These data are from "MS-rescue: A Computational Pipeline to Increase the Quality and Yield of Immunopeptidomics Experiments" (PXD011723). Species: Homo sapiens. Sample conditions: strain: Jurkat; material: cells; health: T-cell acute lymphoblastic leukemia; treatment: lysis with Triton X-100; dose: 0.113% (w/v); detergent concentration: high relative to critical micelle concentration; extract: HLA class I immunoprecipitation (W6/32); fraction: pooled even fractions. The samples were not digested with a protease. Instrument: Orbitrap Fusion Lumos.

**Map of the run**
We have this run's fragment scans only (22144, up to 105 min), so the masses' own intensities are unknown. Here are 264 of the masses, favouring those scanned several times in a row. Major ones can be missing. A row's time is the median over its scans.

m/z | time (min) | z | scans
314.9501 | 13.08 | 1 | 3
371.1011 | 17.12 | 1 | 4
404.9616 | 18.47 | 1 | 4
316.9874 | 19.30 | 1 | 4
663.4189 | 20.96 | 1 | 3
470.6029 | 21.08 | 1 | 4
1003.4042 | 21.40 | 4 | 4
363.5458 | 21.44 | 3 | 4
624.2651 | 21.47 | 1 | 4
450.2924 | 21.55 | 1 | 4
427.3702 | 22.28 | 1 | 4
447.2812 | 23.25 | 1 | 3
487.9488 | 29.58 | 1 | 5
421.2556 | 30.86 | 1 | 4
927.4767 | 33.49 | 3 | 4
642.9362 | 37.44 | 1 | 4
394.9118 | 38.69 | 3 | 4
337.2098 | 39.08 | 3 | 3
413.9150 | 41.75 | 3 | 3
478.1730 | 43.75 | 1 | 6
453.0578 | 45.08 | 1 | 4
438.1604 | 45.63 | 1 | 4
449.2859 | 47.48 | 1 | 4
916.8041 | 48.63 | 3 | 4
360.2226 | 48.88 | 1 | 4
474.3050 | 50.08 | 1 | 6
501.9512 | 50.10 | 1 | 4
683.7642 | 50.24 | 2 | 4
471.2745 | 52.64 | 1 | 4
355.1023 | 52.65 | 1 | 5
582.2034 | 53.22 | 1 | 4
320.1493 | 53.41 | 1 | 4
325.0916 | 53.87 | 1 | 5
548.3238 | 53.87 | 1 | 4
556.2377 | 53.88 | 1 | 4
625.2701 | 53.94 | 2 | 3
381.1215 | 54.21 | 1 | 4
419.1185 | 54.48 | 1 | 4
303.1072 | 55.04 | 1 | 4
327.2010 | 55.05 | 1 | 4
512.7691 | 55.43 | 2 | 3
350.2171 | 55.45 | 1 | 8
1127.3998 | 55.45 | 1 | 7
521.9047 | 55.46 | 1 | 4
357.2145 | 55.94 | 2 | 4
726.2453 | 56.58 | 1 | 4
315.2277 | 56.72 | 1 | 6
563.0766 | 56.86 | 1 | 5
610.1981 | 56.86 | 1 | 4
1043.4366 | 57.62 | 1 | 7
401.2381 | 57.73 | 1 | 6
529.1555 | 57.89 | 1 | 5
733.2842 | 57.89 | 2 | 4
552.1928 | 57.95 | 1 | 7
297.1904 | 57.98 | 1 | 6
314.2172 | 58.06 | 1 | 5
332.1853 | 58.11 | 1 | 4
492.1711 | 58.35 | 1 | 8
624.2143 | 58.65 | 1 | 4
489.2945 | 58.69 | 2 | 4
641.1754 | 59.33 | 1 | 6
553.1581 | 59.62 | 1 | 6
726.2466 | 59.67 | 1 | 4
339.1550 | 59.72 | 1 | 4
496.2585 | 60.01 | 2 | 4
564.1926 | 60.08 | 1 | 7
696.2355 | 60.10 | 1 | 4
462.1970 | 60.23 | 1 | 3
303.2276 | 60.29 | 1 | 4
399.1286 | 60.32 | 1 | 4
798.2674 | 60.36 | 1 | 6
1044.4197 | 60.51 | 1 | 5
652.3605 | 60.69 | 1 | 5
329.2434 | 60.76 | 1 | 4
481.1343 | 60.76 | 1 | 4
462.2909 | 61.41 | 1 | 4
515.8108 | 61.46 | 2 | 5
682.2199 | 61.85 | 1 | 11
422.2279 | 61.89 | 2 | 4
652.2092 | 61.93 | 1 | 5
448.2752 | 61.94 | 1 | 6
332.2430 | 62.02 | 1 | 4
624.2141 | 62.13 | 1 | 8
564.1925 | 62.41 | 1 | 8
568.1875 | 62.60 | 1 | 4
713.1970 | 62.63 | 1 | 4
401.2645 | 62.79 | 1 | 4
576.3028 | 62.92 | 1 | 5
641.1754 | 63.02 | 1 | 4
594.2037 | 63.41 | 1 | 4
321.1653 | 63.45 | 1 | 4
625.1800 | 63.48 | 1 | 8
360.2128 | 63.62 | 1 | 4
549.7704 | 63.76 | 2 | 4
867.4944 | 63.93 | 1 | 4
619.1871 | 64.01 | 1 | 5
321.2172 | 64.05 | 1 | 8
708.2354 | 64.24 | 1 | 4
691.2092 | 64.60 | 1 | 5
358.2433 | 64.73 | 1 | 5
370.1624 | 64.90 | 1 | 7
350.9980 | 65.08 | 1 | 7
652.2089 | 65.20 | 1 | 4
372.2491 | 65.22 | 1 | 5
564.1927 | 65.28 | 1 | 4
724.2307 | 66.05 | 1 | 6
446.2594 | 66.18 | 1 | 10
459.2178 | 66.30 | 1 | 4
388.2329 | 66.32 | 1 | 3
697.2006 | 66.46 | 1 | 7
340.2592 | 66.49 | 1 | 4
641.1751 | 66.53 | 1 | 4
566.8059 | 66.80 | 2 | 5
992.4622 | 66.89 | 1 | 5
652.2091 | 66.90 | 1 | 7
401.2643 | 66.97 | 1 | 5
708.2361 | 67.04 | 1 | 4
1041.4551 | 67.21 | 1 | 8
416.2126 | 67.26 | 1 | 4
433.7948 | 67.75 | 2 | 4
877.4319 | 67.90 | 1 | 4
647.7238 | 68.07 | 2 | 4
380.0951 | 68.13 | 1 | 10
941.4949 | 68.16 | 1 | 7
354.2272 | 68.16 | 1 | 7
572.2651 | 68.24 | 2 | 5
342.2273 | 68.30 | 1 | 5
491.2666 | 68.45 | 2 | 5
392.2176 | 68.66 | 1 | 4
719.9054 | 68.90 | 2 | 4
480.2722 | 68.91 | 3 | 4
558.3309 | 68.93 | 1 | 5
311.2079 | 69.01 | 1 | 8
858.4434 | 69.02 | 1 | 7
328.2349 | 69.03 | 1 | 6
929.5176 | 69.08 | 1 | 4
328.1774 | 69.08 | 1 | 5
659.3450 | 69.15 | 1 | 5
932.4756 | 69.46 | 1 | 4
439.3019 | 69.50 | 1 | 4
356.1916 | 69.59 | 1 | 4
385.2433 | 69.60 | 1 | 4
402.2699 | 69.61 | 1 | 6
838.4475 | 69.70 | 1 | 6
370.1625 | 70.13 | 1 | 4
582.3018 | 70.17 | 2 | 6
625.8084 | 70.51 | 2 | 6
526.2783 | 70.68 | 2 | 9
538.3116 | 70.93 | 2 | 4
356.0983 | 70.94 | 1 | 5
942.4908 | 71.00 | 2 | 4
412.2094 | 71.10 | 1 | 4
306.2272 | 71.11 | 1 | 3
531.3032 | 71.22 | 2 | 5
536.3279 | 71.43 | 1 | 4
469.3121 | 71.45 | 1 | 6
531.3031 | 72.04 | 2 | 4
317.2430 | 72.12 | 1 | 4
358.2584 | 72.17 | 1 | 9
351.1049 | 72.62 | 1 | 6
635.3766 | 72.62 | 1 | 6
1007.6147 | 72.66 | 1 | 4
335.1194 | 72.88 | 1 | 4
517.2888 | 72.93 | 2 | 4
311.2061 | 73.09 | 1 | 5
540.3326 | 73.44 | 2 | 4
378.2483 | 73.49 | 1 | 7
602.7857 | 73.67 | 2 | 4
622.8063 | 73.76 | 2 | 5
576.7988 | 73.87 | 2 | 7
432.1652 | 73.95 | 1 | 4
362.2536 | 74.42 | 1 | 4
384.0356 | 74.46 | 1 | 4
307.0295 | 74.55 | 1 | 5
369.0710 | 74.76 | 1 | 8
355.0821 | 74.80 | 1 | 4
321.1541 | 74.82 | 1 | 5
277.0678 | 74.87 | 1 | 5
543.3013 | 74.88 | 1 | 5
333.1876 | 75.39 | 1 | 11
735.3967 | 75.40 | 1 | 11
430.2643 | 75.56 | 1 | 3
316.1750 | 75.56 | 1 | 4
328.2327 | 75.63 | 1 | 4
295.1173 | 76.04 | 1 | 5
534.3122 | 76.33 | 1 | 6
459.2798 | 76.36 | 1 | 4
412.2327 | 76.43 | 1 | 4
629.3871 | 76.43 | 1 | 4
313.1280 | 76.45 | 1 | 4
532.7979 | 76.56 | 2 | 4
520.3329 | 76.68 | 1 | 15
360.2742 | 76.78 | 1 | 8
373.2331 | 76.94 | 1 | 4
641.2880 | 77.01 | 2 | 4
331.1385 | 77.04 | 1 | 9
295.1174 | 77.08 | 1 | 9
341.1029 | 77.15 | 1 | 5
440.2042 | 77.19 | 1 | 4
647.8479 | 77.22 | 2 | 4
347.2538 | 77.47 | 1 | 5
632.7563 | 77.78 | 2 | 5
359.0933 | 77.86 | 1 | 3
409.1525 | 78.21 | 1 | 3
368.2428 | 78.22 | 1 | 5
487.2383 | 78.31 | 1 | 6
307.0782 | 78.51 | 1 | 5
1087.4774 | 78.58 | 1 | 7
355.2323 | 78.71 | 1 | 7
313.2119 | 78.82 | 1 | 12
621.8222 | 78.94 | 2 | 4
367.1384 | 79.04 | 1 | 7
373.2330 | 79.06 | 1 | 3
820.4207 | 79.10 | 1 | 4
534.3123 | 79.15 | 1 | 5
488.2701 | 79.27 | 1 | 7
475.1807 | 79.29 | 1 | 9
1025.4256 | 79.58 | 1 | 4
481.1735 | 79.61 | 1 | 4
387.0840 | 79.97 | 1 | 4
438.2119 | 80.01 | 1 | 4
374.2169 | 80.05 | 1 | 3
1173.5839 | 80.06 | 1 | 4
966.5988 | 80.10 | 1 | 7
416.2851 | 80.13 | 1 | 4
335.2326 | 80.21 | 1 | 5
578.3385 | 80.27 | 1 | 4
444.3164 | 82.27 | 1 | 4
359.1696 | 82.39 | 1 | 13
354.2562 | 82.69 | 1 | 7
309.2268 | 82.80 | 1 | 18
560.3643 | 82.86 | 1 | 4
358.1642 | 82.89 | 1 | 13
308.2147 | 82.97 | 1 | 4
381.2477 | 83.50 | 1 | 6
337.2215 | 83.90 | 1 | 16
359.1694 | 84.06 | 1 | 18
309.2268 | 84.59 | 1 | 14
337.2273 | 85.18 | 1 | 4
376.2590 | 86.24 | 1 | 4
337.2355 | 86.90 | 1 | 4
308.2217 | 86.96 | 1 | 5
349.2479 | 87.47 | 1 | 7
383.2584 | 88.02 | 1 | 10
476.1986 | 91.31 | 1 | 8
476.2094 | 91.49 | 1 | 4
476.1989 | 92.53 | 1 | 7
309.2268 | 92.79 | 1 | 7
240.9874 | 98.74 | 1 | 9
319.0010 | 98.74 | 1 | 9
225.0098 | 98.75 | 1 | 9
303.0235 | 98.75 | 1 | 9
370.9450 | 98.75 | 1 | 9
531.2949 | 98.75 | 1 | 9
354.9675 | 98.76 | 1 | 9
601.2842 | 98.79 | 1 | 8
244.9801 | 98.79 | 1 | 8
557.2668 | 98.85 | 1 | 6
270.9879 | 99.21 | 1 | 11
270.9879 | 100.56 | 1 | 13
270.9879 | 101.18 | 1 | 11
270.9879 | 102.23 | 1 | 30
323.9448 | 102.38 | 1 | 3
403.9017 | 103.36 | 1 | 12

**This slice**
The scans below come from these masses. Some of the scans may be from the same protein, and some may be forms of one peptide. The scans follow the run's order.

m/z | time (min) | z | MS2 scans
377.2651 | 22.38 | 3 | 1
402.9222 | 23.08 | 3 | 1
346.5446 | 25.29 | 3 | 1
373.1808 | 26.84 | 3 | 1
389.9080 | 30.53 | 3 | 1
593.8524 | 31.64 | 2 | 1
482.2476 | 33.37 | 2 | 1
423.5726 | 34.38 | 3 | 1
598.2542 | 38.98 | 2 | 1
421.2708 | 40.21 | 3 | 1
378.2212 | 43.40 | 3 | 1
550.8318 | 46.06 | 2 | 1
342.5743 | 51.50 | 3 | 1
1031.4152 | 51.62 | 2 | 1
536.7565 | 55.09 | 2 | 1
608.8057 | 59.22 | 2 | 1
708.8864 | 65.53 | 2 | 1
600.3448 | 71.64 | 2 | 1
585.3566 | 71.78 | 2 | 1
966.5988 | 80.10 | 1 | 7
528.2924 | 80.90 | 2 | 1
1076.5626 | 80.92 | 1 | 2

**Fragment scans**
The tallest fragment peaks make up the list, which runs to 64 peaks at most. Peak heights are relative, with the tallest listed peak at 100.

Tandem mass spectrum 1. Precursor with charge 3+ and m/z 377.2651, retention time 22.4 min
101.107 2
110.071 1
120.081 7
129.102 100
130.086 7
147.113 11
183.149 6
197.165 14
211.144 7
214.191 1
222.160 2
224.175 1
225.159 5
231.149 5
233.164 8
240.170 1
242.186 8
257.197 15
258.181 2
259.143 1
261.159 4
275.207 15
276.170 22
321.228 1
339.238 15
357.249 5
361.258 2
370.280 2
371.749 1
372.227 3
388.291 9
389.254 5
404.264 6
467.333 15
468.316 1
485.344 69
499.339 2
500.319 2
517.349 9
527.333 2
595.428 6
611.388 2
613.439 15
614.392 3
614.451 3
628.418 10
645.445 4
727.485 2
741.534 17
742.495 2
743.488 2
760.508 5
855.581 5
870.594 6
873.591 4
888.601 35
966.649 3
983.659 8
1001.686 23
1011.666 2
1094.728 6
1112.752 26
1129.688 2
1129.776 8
What it could be:
#1 KIFKKPLKK (very high, 99%)
Ion assignments: 147.113 -> y1, 275.207 -> y2, 388.291 -> y3, 485.344 -> y4, 613.439 -> y5, 741.534 -> y6, 888.601 -> y7, 1001.686 -> y8, 242.186 -> b2, 389.254 -> b3, 517.349 -> b4, 645.445 -> b5, 742.495 -> b6, 371.749 -> b6^2, 855.581 -> b7, 129.102 -> y1-18, 130.086 -> y1-17, 257.197 -> y2-18, 258.181 -> y2-17, 370.280 -> y3-18, 467.333 -> y4-18, 468.316 -> y4-17, 224.175 -> b2-18, 225.159 -> b2-17, 372.227 -> b3-17, 499.339 -> b4-18, 500.319 -> b4-17, 628.418 -> b5-17, 966.649 -> b8-17, 101.107 -> a1, 214.191 -> a2, 361.258 -> a3, 1129.776 -> precursor, 183.149 -> PL-28 internal, 211.144 -> PL internal, 233.164 -> IF-28 internal, 261.159 -> IF internal, 276.170 -> FK internal, 339.238 -> KPL internal, 404.264 -> FKK internal, 120.081 -> imm. F

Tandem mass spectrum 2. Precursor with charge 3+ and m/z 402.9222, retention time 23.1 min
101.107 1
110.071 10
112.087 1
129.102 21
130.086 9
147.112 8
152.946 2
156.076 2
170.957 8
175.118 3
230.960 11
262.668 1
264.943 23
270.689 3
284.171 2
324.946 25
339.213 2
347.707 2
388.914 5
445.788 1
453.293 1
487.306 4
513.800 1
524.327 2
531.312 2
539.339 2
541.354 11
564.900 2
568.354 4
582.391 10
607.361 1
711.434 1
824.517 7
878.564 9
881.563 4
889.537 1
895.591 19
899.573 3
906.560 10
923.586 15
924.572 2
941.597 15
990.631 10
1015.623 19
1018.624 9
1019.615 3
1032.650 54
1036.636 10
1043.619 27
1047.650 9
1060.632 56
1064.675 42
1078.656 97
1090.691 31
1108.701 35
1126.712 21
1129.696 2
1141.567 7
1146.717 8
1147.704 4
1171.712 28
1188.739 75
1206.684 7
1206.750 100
What it could be:
#1 RLRRELVHK (very high, 98%)
Ion assignments: 147.112 -> y1, 284.171 -> y2, 582.391 -> b4, 711.434 -> b5, 824.517 -> b6, 923.586 -> b7, 1060.632 -> b8, 129.102 -> y1-18, 130.086 -> y1-17, 607.361 -> y5-18, 1032.650 -> y8-18, 347.707 -> b5-17^2, 906.560 -> b7-17, 453.293 -> b7-18^2, 1043.619 -> b8-17, 895.591 -> a7, 1206.750 -> precursor, 101.107 -> imm. K, 110.071 -> imm. H, 112.087 -> imm. R-17

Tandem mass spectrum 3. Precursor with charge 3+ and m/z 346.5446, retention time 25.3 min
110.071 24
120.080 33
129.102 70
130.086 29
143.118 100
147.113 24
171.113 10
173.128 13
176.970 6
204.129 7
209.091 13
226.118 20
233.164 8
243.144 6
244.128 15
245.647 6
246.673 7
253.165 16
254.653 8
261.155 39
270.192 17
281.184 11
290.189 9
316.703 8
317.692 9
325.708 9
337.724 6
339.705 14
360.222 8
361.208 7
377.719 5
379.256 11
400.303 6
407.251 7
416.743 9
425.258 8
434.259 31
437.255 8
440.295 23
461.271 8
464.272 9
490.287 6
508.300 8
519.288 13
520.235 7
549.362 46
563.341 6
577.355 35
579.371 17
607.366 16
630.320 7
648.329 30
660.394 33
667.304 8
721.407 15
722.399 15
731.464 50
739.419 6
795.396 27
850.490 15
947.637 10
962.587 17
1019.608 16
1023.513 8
What it could be:
#1 GLIRHTVNK (very high, 99%)
Ion assignments: 147.113 -> y1, 261.155 -> y2, 360.222 -> y3, 461.271 -> y4, 377.719 -> y6^2, 434.259 -> y7^2, 171.113 -> b2, 440.295 -> b4, 577.355 -> b5, 339.705 -> b6^2, 129.102 -> y1-18, 130.086 -> y1-17, 243.144 -> y2-18, 244.128 -> y2-17, 850.490 -> y7-17, 425.258 -> y7-18^2, 962.587 -> y8-18, 660.394 -> b6-18, 437.255 -> b8-18^2, 143.118 -> a2, 549.362 -> a5, 270.192 -> IR internal, 407.251 -> IRH internal, 508.300 -> IRHT internal, 110.071 -> imm. H

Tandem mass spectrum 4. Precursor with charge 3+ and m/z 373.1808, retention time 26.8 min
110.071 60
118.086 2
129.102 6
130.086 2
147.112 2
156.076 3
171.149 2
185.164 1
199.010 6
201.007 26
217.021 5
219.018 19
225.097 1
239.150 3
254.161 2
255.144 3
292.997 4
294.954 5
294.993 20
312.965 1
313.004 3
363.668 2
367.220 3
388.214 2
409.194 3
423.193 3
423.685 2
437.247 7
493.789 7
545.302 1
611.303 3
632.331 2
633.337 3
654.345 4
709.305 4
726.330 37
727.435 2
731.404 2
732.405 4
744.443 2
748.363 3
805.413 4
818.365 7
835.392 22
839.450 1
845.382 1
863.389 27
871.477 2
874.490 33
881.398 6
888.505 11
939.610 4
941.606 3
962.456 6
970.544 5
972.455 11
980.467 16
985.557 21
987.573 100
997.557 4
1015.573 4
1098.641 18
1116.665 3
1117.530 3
What it could be:
#1 PRGWNDHVH (very high, 98%)
Ion assignments: 156.076 -> y1, 255.144 -> y2, 254.161 -> b2, 611.303 -> b5, 726.330 -> b6, 363.668 -> b6^2, 863.389 -> b7, 962.456 -> b8, 709.305 -> b6-17, 845.382 -> b7-18, 423.193 -> b7-18^2, 423.685 -> b7-17^2, 835.392 -> a7, 1117.530 -> precursor, 110.071 -> imm. H

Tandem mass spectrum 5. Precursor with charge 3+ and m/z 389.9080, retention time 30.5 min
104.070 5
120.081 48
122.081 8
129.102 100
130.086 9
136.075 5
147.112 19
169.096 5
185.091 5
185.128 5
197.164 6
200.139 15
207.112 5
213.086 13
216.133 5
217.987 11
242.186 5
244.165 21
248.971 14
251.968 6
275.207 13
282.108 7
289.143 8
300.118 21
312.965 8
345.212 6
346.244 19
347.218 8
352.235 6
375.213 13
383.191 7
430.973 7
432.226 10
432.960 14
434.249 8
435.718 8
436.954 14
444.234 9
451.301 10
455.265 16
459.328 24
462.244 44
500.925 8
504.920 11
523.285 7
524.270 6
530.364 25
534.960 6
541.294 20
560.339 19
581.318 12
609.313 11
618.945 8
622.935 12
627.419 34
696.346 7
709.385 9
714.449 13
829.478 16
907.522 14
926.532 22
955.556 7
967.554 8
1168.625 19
What it could be:
#1 KLPDSPALAKK (very high, 99%)
Ion assignments: 147.112 -> y1, 275.207 -> y2, 346.244 -> y3, 459.328 -> y4, 530.364 -> y5, 627.419 -> y6, 714.449 -> y7, 829.478 -> y8, 926.532 -> y9, 242.186 -> b2, 541.294 -> b5, 709.385 -> b7, 129.102 -> y1-18, 130.086 -> y1-17, 523.285 -> b5-18, 524.270 -> b5-17, 282.108 -> PDS-18 internal, 300.118 -> PDS internal

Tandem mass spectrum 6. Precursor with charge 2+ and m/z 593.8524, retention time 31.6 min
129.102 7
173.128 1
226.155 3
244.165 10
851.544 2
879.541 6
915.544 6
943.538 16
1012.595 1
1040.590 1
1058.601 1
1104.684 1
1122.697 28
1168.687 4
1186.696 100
What it could be:
#1 RM[Oxidation]LEKLGVPK (low, 60%)
Ion assignments: 244.165 -> y2, 943.538 -> b8, 1040.590 -> b9, 129.102 -> y1-18, 226.155 -> y2-18, 1012.595 -> y9-18, 879.541 -> b8-64, 915.544 -> a8, 1186.696 -> precursor

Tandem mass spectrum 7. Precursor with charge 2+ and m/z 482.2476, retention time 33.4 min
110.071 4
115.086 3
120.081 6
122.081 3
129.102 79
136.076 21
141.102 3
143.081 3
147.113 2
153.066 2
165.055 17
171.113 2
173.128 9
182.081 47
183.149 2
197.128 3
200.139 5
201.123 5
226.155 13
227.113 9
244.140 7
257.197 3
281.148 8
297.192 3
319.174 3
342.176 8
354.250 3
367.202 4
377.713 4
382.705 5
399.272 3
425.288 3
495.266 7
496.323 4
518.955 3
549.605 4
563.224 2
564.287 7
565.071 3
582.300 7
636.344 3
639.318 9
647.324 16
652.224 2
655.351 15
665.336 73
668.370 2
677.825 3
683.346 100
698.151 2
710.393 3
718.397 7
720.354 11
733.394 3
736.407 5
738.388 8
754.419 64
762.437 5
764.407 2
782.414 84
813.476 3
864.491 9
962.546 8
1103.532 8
What it could be:
#1 SRPPGSTVY (very high, 99%)
Ion assignments: 182.081 -> y1, 281.148 -> y2, 720.354 -> y7, 244.140 -> b2, 495.266 -> b5, 582.300 -> b6, 683.346 -> b7, 342.176 -> b7^2, 782.414 -> b8, 227.113 -> b2-17, 564.287 -> b6-18, 665.336 -> b7-18, 764.407 -> b8-18, 382.705 -> b8-18^2, 655.351 -> a7, 754.419 -> a8, 173.128 -> TV-28 internal, 201.123 -> TV internal, 136.076 -> imm. Y

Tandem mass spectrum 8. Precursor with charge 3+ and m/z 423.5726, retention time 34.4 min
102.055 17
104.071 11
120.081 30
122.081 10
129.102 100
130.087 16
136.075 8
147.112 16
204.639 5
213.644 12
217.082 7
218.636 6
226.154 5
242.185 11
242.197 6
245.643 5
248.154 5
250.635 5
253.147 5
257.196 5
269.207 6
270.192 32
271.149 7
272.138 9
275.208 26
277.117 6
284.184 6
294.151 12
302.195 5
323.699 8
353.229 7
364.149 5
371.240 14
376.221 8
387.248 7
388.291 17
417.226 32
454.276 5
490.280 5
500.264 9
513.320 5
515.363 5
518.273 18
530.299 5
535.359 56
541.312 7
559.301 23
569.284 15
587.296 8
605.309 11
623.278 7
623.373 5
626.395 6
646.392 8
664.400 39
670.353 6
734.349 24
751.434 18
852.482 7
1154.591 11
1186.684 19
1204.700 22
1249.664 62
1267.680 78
What it could be:
#1 RLM[Oxidation]TSEFLKK (very high, 99%)
Ion assignments: 147.112 -> y1, 275.208 -> y2, 388.291 -> y3, 535.359 -> y4, 664.400 -> y5, 751.434 -> y6, 376.221 -> y6^2, 852.482 -> y7, 500.264 -> y8^2, 270.192 -> b2, 417.226 -> b3, 518.273 -> b4, 605.309 -> b5, 734.349 -> b6, 129.102 -> y1-18, 130.087 -> y1-17, 257.196 -> y2-18, 646.392 -> y5-18, 323.699 -> y5-18^2, 353.229 -> b3-64, 454.276 -> b4-64, 250.635 -> b4-18^2, 541.312 -> b5-64, 587.296 -> b5-18, 294.151 -> b5-18^2, 670.353 -> b6-64, 242.197 -> a2, 490.280 -> a4, 217.082 -> SE internal, 242.185 -> LK internal, 277.117 -> EF internal, 364.149 -> SEF internal, 102.055 -> imm. E, 120.081 -> imm. F

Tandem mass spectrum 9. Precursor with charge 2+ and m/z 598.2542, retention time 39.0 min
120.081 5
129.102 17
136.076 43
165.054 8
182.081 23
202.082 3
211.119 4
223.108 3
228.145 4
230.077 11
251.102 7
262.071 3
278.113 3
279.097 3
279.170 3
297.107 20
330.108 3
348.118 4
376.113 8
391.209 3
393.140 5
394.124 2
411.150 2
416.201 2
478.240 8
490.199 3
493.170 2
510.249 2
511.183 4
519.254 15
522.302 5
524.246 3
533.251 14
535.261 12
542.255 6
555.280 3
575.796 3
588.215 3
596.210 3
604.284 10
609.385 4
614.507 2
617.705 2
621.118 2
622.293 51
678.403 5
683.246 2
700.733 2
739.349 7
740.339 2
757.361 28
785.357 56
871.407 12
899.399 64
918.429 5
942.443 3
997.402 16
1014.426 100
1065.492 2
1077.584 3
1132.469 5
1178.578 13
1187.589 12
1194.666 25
What it could be:
#1 ARYSGSYNDY (very high, 99%)
Ion assignments: 182.081 -> y1, 297.107 -> y2, 411.150 -> y3, 228.145 -> b2, 391.209 -> b3, 478.240 -> b4, 535.261 -> b5, 622.293 -> b6, 785.357 -> b7, 899.399 -> b8, 1014.426 -> b9, 279.097 -> y2-18, 393.140 -> y3-18, 394.124 -> y3-17, 211.119 -> b2-17, 604.284 -> b6-18, 997.402 -> b9-17, 757.361 -> a7, 871.407 -> a8, 202.082 -> ND-28 internal, 223.108 -> YS-28 internal, 230.077 -> ND internal, 251.102 -> YS internal, 278.113 -> YN internal, 136.076 -> imm. Y

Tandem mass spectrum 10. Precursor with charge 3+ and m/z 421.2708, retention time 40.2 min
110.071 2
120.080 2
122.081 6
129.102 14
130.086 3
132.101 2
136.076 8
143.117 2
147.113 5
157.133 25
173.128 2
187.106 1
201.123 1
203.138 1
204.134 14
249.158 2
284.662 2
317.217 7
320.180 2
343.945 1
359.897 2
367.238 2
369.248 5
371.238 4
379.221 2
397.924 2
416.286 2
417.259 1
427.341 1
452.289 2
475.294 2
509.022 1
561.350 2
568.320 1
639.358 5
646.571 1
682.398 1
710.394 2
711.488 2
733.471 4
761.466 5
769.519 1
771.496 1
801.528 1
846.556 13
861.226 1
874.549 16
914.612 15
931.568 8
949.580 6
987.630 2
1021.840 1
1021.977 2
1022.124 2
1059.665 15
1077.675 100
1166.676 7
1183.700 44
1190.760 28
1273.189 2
What it could be:
#1 ALYLRKTVLGK (very high, 98%)
Ion assignments: 147.113 -> y1, 204.134 -> y2, 317.217 -> y3, 416.286 -> y4, 801.528 -> y7, 914.612 -> y8, 1077.675 -> y9, 359.897 -> y9^3, 1190.760 -> y10, 129.102 -> y1-18, 130.086 -> y1-17, 187.106 -> y2-17, 1059.665 -> y9-18, 157.133 -> a2, 173.128 -> TV-28 internal, 201.123 -> TV internal, 561.350 -> YLRK internal, 136.076 -> imm. Y

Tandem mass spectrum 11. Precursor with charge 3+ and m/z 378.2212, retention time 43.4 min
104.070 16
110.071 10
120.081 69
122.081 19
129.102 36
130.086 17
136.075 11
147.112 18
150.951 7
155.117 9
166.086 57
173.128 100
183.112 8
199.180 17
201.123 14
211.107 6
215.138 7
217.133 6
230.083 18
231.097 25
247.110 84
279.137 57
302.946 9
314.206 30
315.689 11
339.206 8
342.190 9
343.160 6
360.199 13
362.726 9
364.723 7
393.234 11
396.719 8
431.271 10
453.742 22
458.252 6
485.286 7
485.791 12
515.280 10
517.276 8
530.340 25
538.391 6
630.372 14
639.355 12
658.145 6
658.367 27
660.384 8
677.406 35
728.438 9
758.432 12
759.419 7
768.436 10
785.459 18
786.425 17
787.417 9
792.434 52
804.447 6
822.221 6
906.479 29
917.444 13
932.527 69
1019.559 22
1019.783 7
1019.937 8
What it could be:
#1 ILNDFVRQK (very high, 99%)
Ion assignments: 147.112 -> y1, 431.271 -> y3, 530.340 -> y4, 677.406 -> y5, 339.206 -> y5^2, 792.434 -> y6, 396.719 -> y6^2, 906.479 -> y7, 453.742 -> y7^2, 1019.559 -> y8, 129.102 -> y1-18, 130.086 -> y1-17, 660.384 -> y5-17, 199.180 -> a2, 343.160 -> LND internal, 120.081 -> imm. F

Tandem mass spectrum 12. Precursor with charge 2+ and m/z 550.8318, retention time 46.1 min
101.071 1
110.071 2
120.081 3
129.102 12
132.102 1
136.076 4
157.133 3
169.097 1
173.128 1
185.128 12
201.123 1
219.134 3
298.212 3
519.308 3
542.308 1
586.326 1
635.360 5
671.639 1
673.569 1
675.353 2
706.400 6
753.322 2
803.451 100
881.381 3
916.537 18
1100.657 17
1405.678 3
What it could be:
#1 ALLPAGFRQK (high, 90%)
Ion assignments: 635.360 -> y5, 706.400 -> y6, 803.451 -> y7, 916.537 -> y8, 185.128 -> b2, 298.212 -> b3, 129.102 -> y1-18, 157.133 -> a2, 1100.657 -> precursor, 169.097 -> PA internal, 101.071 -> imm. Q, 120.081 -> imm. F

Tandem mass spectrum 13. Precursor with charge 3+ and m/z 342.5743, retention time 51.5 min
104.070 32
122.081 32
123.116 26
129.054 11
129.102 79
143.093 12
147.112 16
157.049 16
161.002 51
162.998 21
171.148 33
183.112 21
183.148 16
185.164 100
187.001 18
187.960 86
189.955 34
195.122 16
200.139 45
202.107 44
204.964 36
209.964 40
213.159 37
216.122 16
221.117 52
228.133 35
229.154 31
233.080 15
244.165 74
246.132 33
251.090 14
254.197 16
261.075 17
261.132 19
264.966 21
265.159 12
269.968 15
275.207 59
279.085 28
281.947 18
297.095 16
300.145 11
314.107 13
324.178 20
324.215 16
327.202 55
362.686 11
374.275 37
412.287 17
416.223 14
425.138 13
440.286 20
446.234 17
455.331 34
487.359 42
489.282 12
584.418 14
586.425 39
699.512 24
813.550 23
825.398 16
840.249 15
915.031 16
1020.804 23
What it could be:
#1 VLNLVIVKK (very high, 99%)
Ion assignments: 147.112 -> y1, 275.207 -> y2, 374.275 -> y3, 487.359 -> y4, 586.425 -> y5, 699.512 -> y6, 813.550 -> y7, 213.159 -> b2, 327.202 -> b3, 440.286 -> b4, 129.102 -> y1-18, 185.164 -> a2, 412.287 -> a4

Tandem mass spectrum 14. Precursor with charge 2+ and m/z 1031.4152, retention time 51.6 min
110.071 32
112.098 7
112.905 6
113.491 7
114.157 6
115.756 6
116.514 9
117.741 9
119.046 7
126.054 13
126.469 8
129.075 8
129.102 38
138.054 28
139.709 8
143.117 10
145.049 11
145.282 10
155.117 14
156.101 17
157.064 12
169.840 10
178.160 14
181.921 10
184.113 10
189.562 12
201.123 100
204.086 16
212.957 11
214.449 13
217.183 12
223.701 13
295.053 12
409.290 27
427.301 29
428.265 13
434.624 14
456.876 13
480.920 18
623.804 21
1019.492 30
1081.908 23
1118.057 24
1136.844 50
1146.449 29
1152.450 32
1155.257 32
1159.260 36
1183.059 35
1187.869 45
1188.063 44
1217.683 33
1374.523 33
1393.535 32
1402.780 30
What it could be: not identified

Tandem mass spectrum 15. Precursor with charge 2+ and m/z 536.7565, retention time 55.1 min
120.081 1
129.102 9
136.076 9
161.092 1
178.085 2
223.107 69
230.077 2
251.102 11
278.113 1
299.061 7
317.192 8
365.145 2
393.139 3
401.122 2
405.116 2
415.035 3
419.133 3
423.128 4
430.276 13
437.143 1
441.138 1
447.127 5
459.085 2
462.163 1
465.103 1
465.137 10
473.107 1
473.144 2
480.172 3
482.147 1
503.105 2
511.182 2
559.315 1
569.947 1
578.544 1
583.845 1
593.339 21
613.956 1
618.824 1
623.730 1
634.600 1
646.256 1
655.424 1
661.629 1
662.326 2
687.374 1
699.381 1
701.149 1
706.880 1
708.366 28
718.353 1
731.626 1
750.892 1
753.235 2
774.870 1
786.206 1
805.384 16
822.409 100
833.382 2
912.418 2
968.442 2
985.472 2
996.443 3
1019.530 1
What it could be:
#1 SYNDYLRAA (very high, 99%)
Ion assignments: 161.092 -> y2, 317.192 -> y3, 430.276 -> y4, 593.339 -> y5, 708.366 -> y6, 822.409 -> y7, 985.472 -> y8, 251.102 -> b2, 365.145 -> b3, 480.172 -> b4, 912.418 -> b7, 805.384 -> y7-17, 968.442 -> y8-17, 462.163 -> b4-18, 223.107 -> a2, 230.077 -> ND internal, 278.113 -> YN internal, 393.139 -> YND internal, 136.076 -> imm. Y

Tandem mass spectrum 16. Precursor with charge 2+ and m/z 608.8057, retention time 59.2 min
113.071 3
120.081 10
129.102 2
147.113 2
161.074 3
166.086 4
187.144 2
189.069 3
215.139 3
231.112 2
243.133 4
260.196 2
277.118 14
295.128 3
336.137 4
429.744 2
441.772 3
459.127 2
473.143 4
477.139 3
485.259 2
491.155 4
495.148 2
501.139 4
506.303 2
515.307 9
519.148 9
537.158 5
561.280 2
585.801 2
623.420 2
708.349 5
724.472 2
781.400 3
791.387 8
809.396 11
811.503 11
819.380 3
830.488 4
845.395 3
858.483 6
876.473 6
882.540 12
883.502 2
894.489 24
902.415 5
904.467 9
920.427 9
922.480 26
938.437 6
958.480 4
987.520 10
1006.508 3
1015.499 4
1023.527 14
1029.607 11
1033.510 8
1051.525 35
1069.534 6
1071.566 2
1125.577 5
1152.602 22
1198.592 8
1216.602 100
What it could be:
#1 M[Oxidation]RKEFTLEF (very high, 99%)
Ion assignments: 166.086 -> y1, 295.128 -> y2, 561.280 -> b4, 708.349 -> b5, 809.396 -> b6, 922.480 -> b7, 1051.525 -> b8, 277.118 -> y2-18, 791.387 -> b6-18, 858.483 -> b7-64, 904.467 -> b7-18, 987.520 -> b8-64, 1033.510 -> b8-18, 781.400 -> a6, 894.489 -> a7, 1023.527 -> a8, 1216.602 -> precursor, 120.081 -> imm. F

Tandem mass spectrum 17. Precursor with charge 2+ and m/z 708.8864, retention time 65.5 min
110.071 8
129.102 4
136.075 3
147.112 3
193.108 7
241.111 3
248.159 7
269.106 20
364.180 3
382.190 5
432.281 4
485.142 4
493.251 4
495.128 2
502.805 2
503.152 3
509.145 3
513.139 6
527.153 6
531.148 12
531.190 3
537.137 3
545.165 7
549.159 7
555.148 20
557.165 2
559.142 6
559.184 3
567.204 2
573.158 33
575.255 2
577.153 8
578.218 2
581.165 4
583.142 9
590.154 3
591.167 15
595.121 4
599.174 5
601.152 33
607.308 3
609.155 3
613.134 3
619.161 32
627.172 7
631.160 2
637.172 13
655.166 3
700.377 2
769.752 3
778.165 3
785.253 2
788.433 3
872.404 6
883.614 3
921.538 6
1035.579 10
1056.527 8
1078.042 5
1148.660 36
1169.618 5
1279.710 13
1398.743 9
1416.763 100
What it could be:
#1 HMINGFTALALTK (very high, 99%)
Ion assignments: 147.112 -> y1, 248.159 -> y2, 432.281 -> y4, 921.538 -> y9, 1035.579 -> y10, 1148.660 -> y11, 1279.710 -> y12, 269.106 -> b2, 382.190 -> b3, 872.404 -> b8, 493.251 -> b9^2, 1056.527 -> b10, 1169.618 -> b11, 129.102 -> y1-18, 364.180 -> b3-18, 241.111 -> a2, 700.377 -> precursor-17^2, 1416.763 -> precursor, 110.071 -> imm. H

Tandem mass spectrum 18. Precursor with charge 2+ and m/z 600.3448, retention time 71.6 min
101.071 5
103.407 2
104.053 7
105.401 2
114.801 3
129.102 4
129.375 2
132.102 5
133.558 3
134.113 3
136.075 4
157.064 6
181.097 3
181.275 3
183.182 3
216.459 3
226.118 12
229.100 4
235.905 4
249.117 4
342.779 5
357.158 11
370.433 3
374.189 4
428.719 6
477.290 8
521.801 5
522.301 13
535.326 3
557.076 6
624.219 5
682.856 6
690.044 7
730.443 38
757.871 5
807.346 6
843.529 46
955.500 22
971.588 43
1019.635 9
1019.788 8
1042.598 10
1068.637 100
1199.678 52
What it could be:
#1 MPQIETRVIL (very high, 99%)
Ion assignments: 132.102 -> y1, 730.443 -> y6, 843.529 -> y7, 971.588 -> y8, 1068.637 -> y9, 229.100 -> b2, 357.158 -> b3, 428.719 -> b7^2, 955.500 -> b8, 477.290 -> y8-18^2, 1199.678 -> precursor, 226.118 -> PQ internal, 101.071 -> imm. Q, 104.053 -> imm. M

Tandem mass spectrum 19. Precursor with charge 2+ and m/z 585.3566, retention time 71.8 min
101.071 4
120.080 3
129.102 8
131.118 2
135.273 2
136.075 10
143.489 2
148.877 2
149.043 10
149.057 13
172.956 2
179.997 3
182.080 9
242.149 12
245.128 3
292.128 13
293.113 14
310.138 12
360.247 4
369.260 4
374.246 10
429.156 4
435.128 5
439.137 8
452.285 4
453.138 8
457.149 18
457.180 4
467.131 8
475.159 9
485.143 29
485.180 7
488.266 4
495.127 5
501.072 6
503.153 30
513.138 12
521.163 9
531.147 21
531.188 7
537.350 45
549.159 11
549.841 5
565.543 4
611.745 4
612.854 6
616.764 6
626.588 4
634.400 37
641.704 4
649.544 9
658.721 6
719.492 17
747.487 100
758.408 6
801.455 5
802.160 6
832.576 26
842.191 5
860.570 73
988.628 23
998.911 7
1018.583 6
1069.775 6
What it could be:
#1 RVLPAPILQY (very high, 99%)
Ion assignments: 182.080 -> y1, 310.138 -> y2, 801.455 -> y7, 369.260 -> b3, 537.350 -> b5, 634.400 -> b6, 747.487 -> b7, 374.246 -> b7^2, 860.570 -> b8, 988.628 -> b9, 292.128 -> y2-18, 293.113 -> y2-17, 719.492 -> a7, 832.576 -> a8, 242.149 -> LQ internal, 452.285 -> PILQ internal, 101.071 -> imm. Q, 136.075 -> imm. Y

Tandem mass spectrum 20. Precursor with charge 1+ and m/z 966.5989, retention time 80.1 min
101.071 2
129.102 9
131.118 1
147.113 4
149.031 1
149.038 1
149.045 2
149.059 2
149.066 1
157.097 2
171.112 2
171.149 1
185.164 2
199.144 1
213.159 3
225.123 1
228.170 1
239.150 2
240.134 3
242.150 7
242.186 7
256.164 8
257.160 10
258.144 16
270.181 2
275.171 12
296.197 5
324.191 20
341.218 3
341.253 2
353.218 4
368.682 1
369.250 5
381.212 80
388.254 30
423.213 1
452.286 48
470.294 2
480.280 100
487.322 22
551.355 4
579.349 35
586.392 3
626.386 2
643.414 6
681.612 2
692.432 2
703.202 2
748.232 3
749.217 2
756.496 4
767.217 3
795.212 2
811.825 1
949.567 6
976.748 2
What it could be:
#1 PVPSVVKQI (high, 90%)
Ion assignments: 388.254 -> y3, 487.322 -> y4, 586.392 -> y5, 381.212 -> b4, 480.280 -> b5, 579.349 -> b6, 242.150 -> y2-18, 470.294 -> y4-17, 353.218 -> a4, 452.286 -> a5, 551.355 -> a6, 949.567 -> precursor-17, 171.149 -> VV-28 internal, 199.144 -> VV internal, 228.170 -> VK internal, 257.160 -> KQ internal, 101.071 -> imm. Q

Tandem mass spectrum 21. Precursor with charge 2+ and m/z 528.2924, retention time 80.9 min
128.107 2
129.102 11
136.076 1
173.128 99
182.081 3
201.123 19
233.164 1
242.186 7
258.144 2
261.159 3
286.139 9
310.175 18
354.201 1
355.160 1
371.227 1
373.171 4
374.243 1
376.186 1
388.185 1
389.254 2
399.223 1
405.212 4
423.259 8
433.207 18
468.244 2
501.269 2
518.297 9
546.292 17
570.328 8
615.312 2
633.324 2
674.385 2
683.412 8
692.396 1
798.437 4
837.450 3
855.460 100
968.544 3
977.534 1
What it could be:
#1 SIGDIFLKY (very high, 99%)
Ion assignments: 182.081 -> y1, 310.175 -> y2, 423.259 -> y3, 570.328 -> y4, 683.412 -> y5, 798.437 -> y6, 855.460 -> y7, 968.544 -> y8, 201.123 -> b2, 258.144 -> b3, 373.171 -> b4, 633.324 -> b6, 837.450 -> y7-18, 355.160 -> b4-18, 468.244 -> b5-18, 615.312 -> b6-18, 173.128 -> a2, 233.164 -> IF-28 internal, 242.186 -> LK internal, 261.159 -> IF internal, 286.139 -> IGD internal, 374.243 -> IFL internal, 376.186 -> DIF internal, 389.254 -> FLK internal, 399.223 -> IGDI internal, 433.207 -> GDIF internal, 136.076 -> imm. Y

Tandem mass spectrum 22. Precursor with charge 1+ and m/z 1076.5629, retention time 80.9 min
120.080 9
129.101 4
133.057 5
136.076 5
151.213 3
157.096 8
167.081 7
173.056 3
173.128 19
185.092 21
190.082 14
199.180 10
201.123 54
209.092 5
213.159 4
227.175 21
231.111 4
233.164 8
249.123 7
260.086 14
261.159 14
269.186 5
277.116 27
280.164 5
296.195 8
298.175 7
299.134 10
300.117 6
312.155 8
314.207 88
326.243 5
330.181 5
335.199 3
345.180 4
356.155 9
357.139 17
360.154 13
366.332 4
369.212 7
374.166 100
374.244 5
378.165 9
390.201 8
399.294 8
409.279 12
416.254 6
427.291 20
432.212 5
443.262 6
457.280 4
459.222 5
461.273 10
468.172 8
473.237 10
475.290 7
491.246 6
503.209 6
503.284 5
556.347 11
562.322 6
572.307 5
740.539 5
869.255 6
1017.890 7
What it could be:
#1 TVLLFEPSNG (very high, 99%)
Ion assignments: 190.082 -> y2, 277.116 -> y3, 374.166 -> y4, 503.209 -> y5, 201.123 -> b2, 314.207 -> b3, 427.291 -> b4, 356.155 -> y4-18, 556.347 -> b5-18, 173.128 -> a2, 399.294 -> a4, 157.096 -> PS-28 internal, 167.081 -> PS-18 internal, 185.092 -> PS internal, 199.180 -> LL-28 internal, 213.159 -> VL internal, 227.175 -> LL internal, 233.164 -> LF-28 internal, 261.159 -> LF internal, 299.134 -> PSN internal, 326.243 -> VLL internal, 374.244 -> LLF internal, 390.201 -> LFE internal, 503.284 -> LLFE internal, 120.080 -> imm. F

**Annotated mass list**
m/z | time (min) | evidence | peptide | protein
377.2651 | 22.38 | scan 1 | KIFKKPLKK | STIM1
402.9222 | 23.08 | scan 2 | RLRRELVHK | TPX2
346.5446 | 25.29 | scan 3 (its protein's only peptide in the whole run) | GLIRHTVNK | DVL2 (rests on one peptide)
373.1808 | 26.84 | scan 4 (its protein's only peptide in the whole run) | PRGWNDHVH | KLHDC2 (rests on one peptide)
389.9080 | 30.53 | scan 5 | KLPDSPALAKK | STIM1
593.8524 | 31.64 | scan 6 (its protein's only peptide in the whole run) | RM[Oxidation]LEKLGVPK (uncertain) | AIF1, if the peptide is right (rests on one peptide)
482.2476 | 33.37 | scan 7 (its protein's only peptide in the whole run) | SRPPGSTVY | SARDH (rests on one peptide)
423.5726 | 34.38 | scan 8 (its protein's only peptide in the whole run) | RLM[Oxidation]TSEFLKK | MAP9 (rests on one peptide)
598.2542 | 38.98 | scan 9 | ARYSGSYNDY | RBM14
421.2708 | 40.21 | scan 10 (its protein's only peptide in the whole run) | ALYLRKTVLGK | PIEZO1 (or a close relative) (rests on one peptide)
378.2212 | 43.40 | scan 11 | ILNDFVRQK | KARS1
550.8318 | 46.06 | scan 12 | ALLPAGFRQK | TMOD3
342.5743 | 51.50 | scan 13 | VLNLVIVKK | RPS6
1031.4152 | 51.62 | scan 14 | no label | -
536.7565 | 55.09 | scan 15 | SYNDYLRAA | RBM14
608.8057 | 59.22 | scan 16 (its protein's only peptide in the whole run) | M[Oxidation]RKEFTLEF | ATP2A3 (rests on one peptide)
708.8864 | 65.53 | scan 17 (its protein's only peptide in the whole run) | HMINGFTALALTK | ADSS2 (rests on one peptide)
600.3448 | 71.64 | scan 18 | MPQIETRVIL | ECT2
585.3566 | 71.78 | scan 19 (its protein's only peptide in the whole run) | RVLPAPILQY | AGO1 (rests on one peptide)
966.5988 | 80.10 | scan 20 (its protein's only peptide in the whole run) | PVPSVVKQI | RAPH1 (rests on one peptide)
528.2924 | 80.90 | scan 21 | SIGDIFLKY | ECT2
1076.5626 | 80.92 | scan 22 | TVLLFEPSNG | CRYM

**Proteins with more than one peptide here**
- Scans 1 and 5: 2 peptides of Stromal interaction molecule 1 (STIM1, Q13586). These scans cover residues 571-581 and 677-685 of its 685 residues.
- Scans 9 and 15: 2 peptides of RNA-binding protein 14 (RBM14, Q96PK6). These scans cover residues 646-659 of its 669 residues.
- Scans 18 and 21: 2 peptides of Protein ECT2 (ECT2, Q9H8V3). These scans cover residues 46-55 and 531-539 of its 914 residues.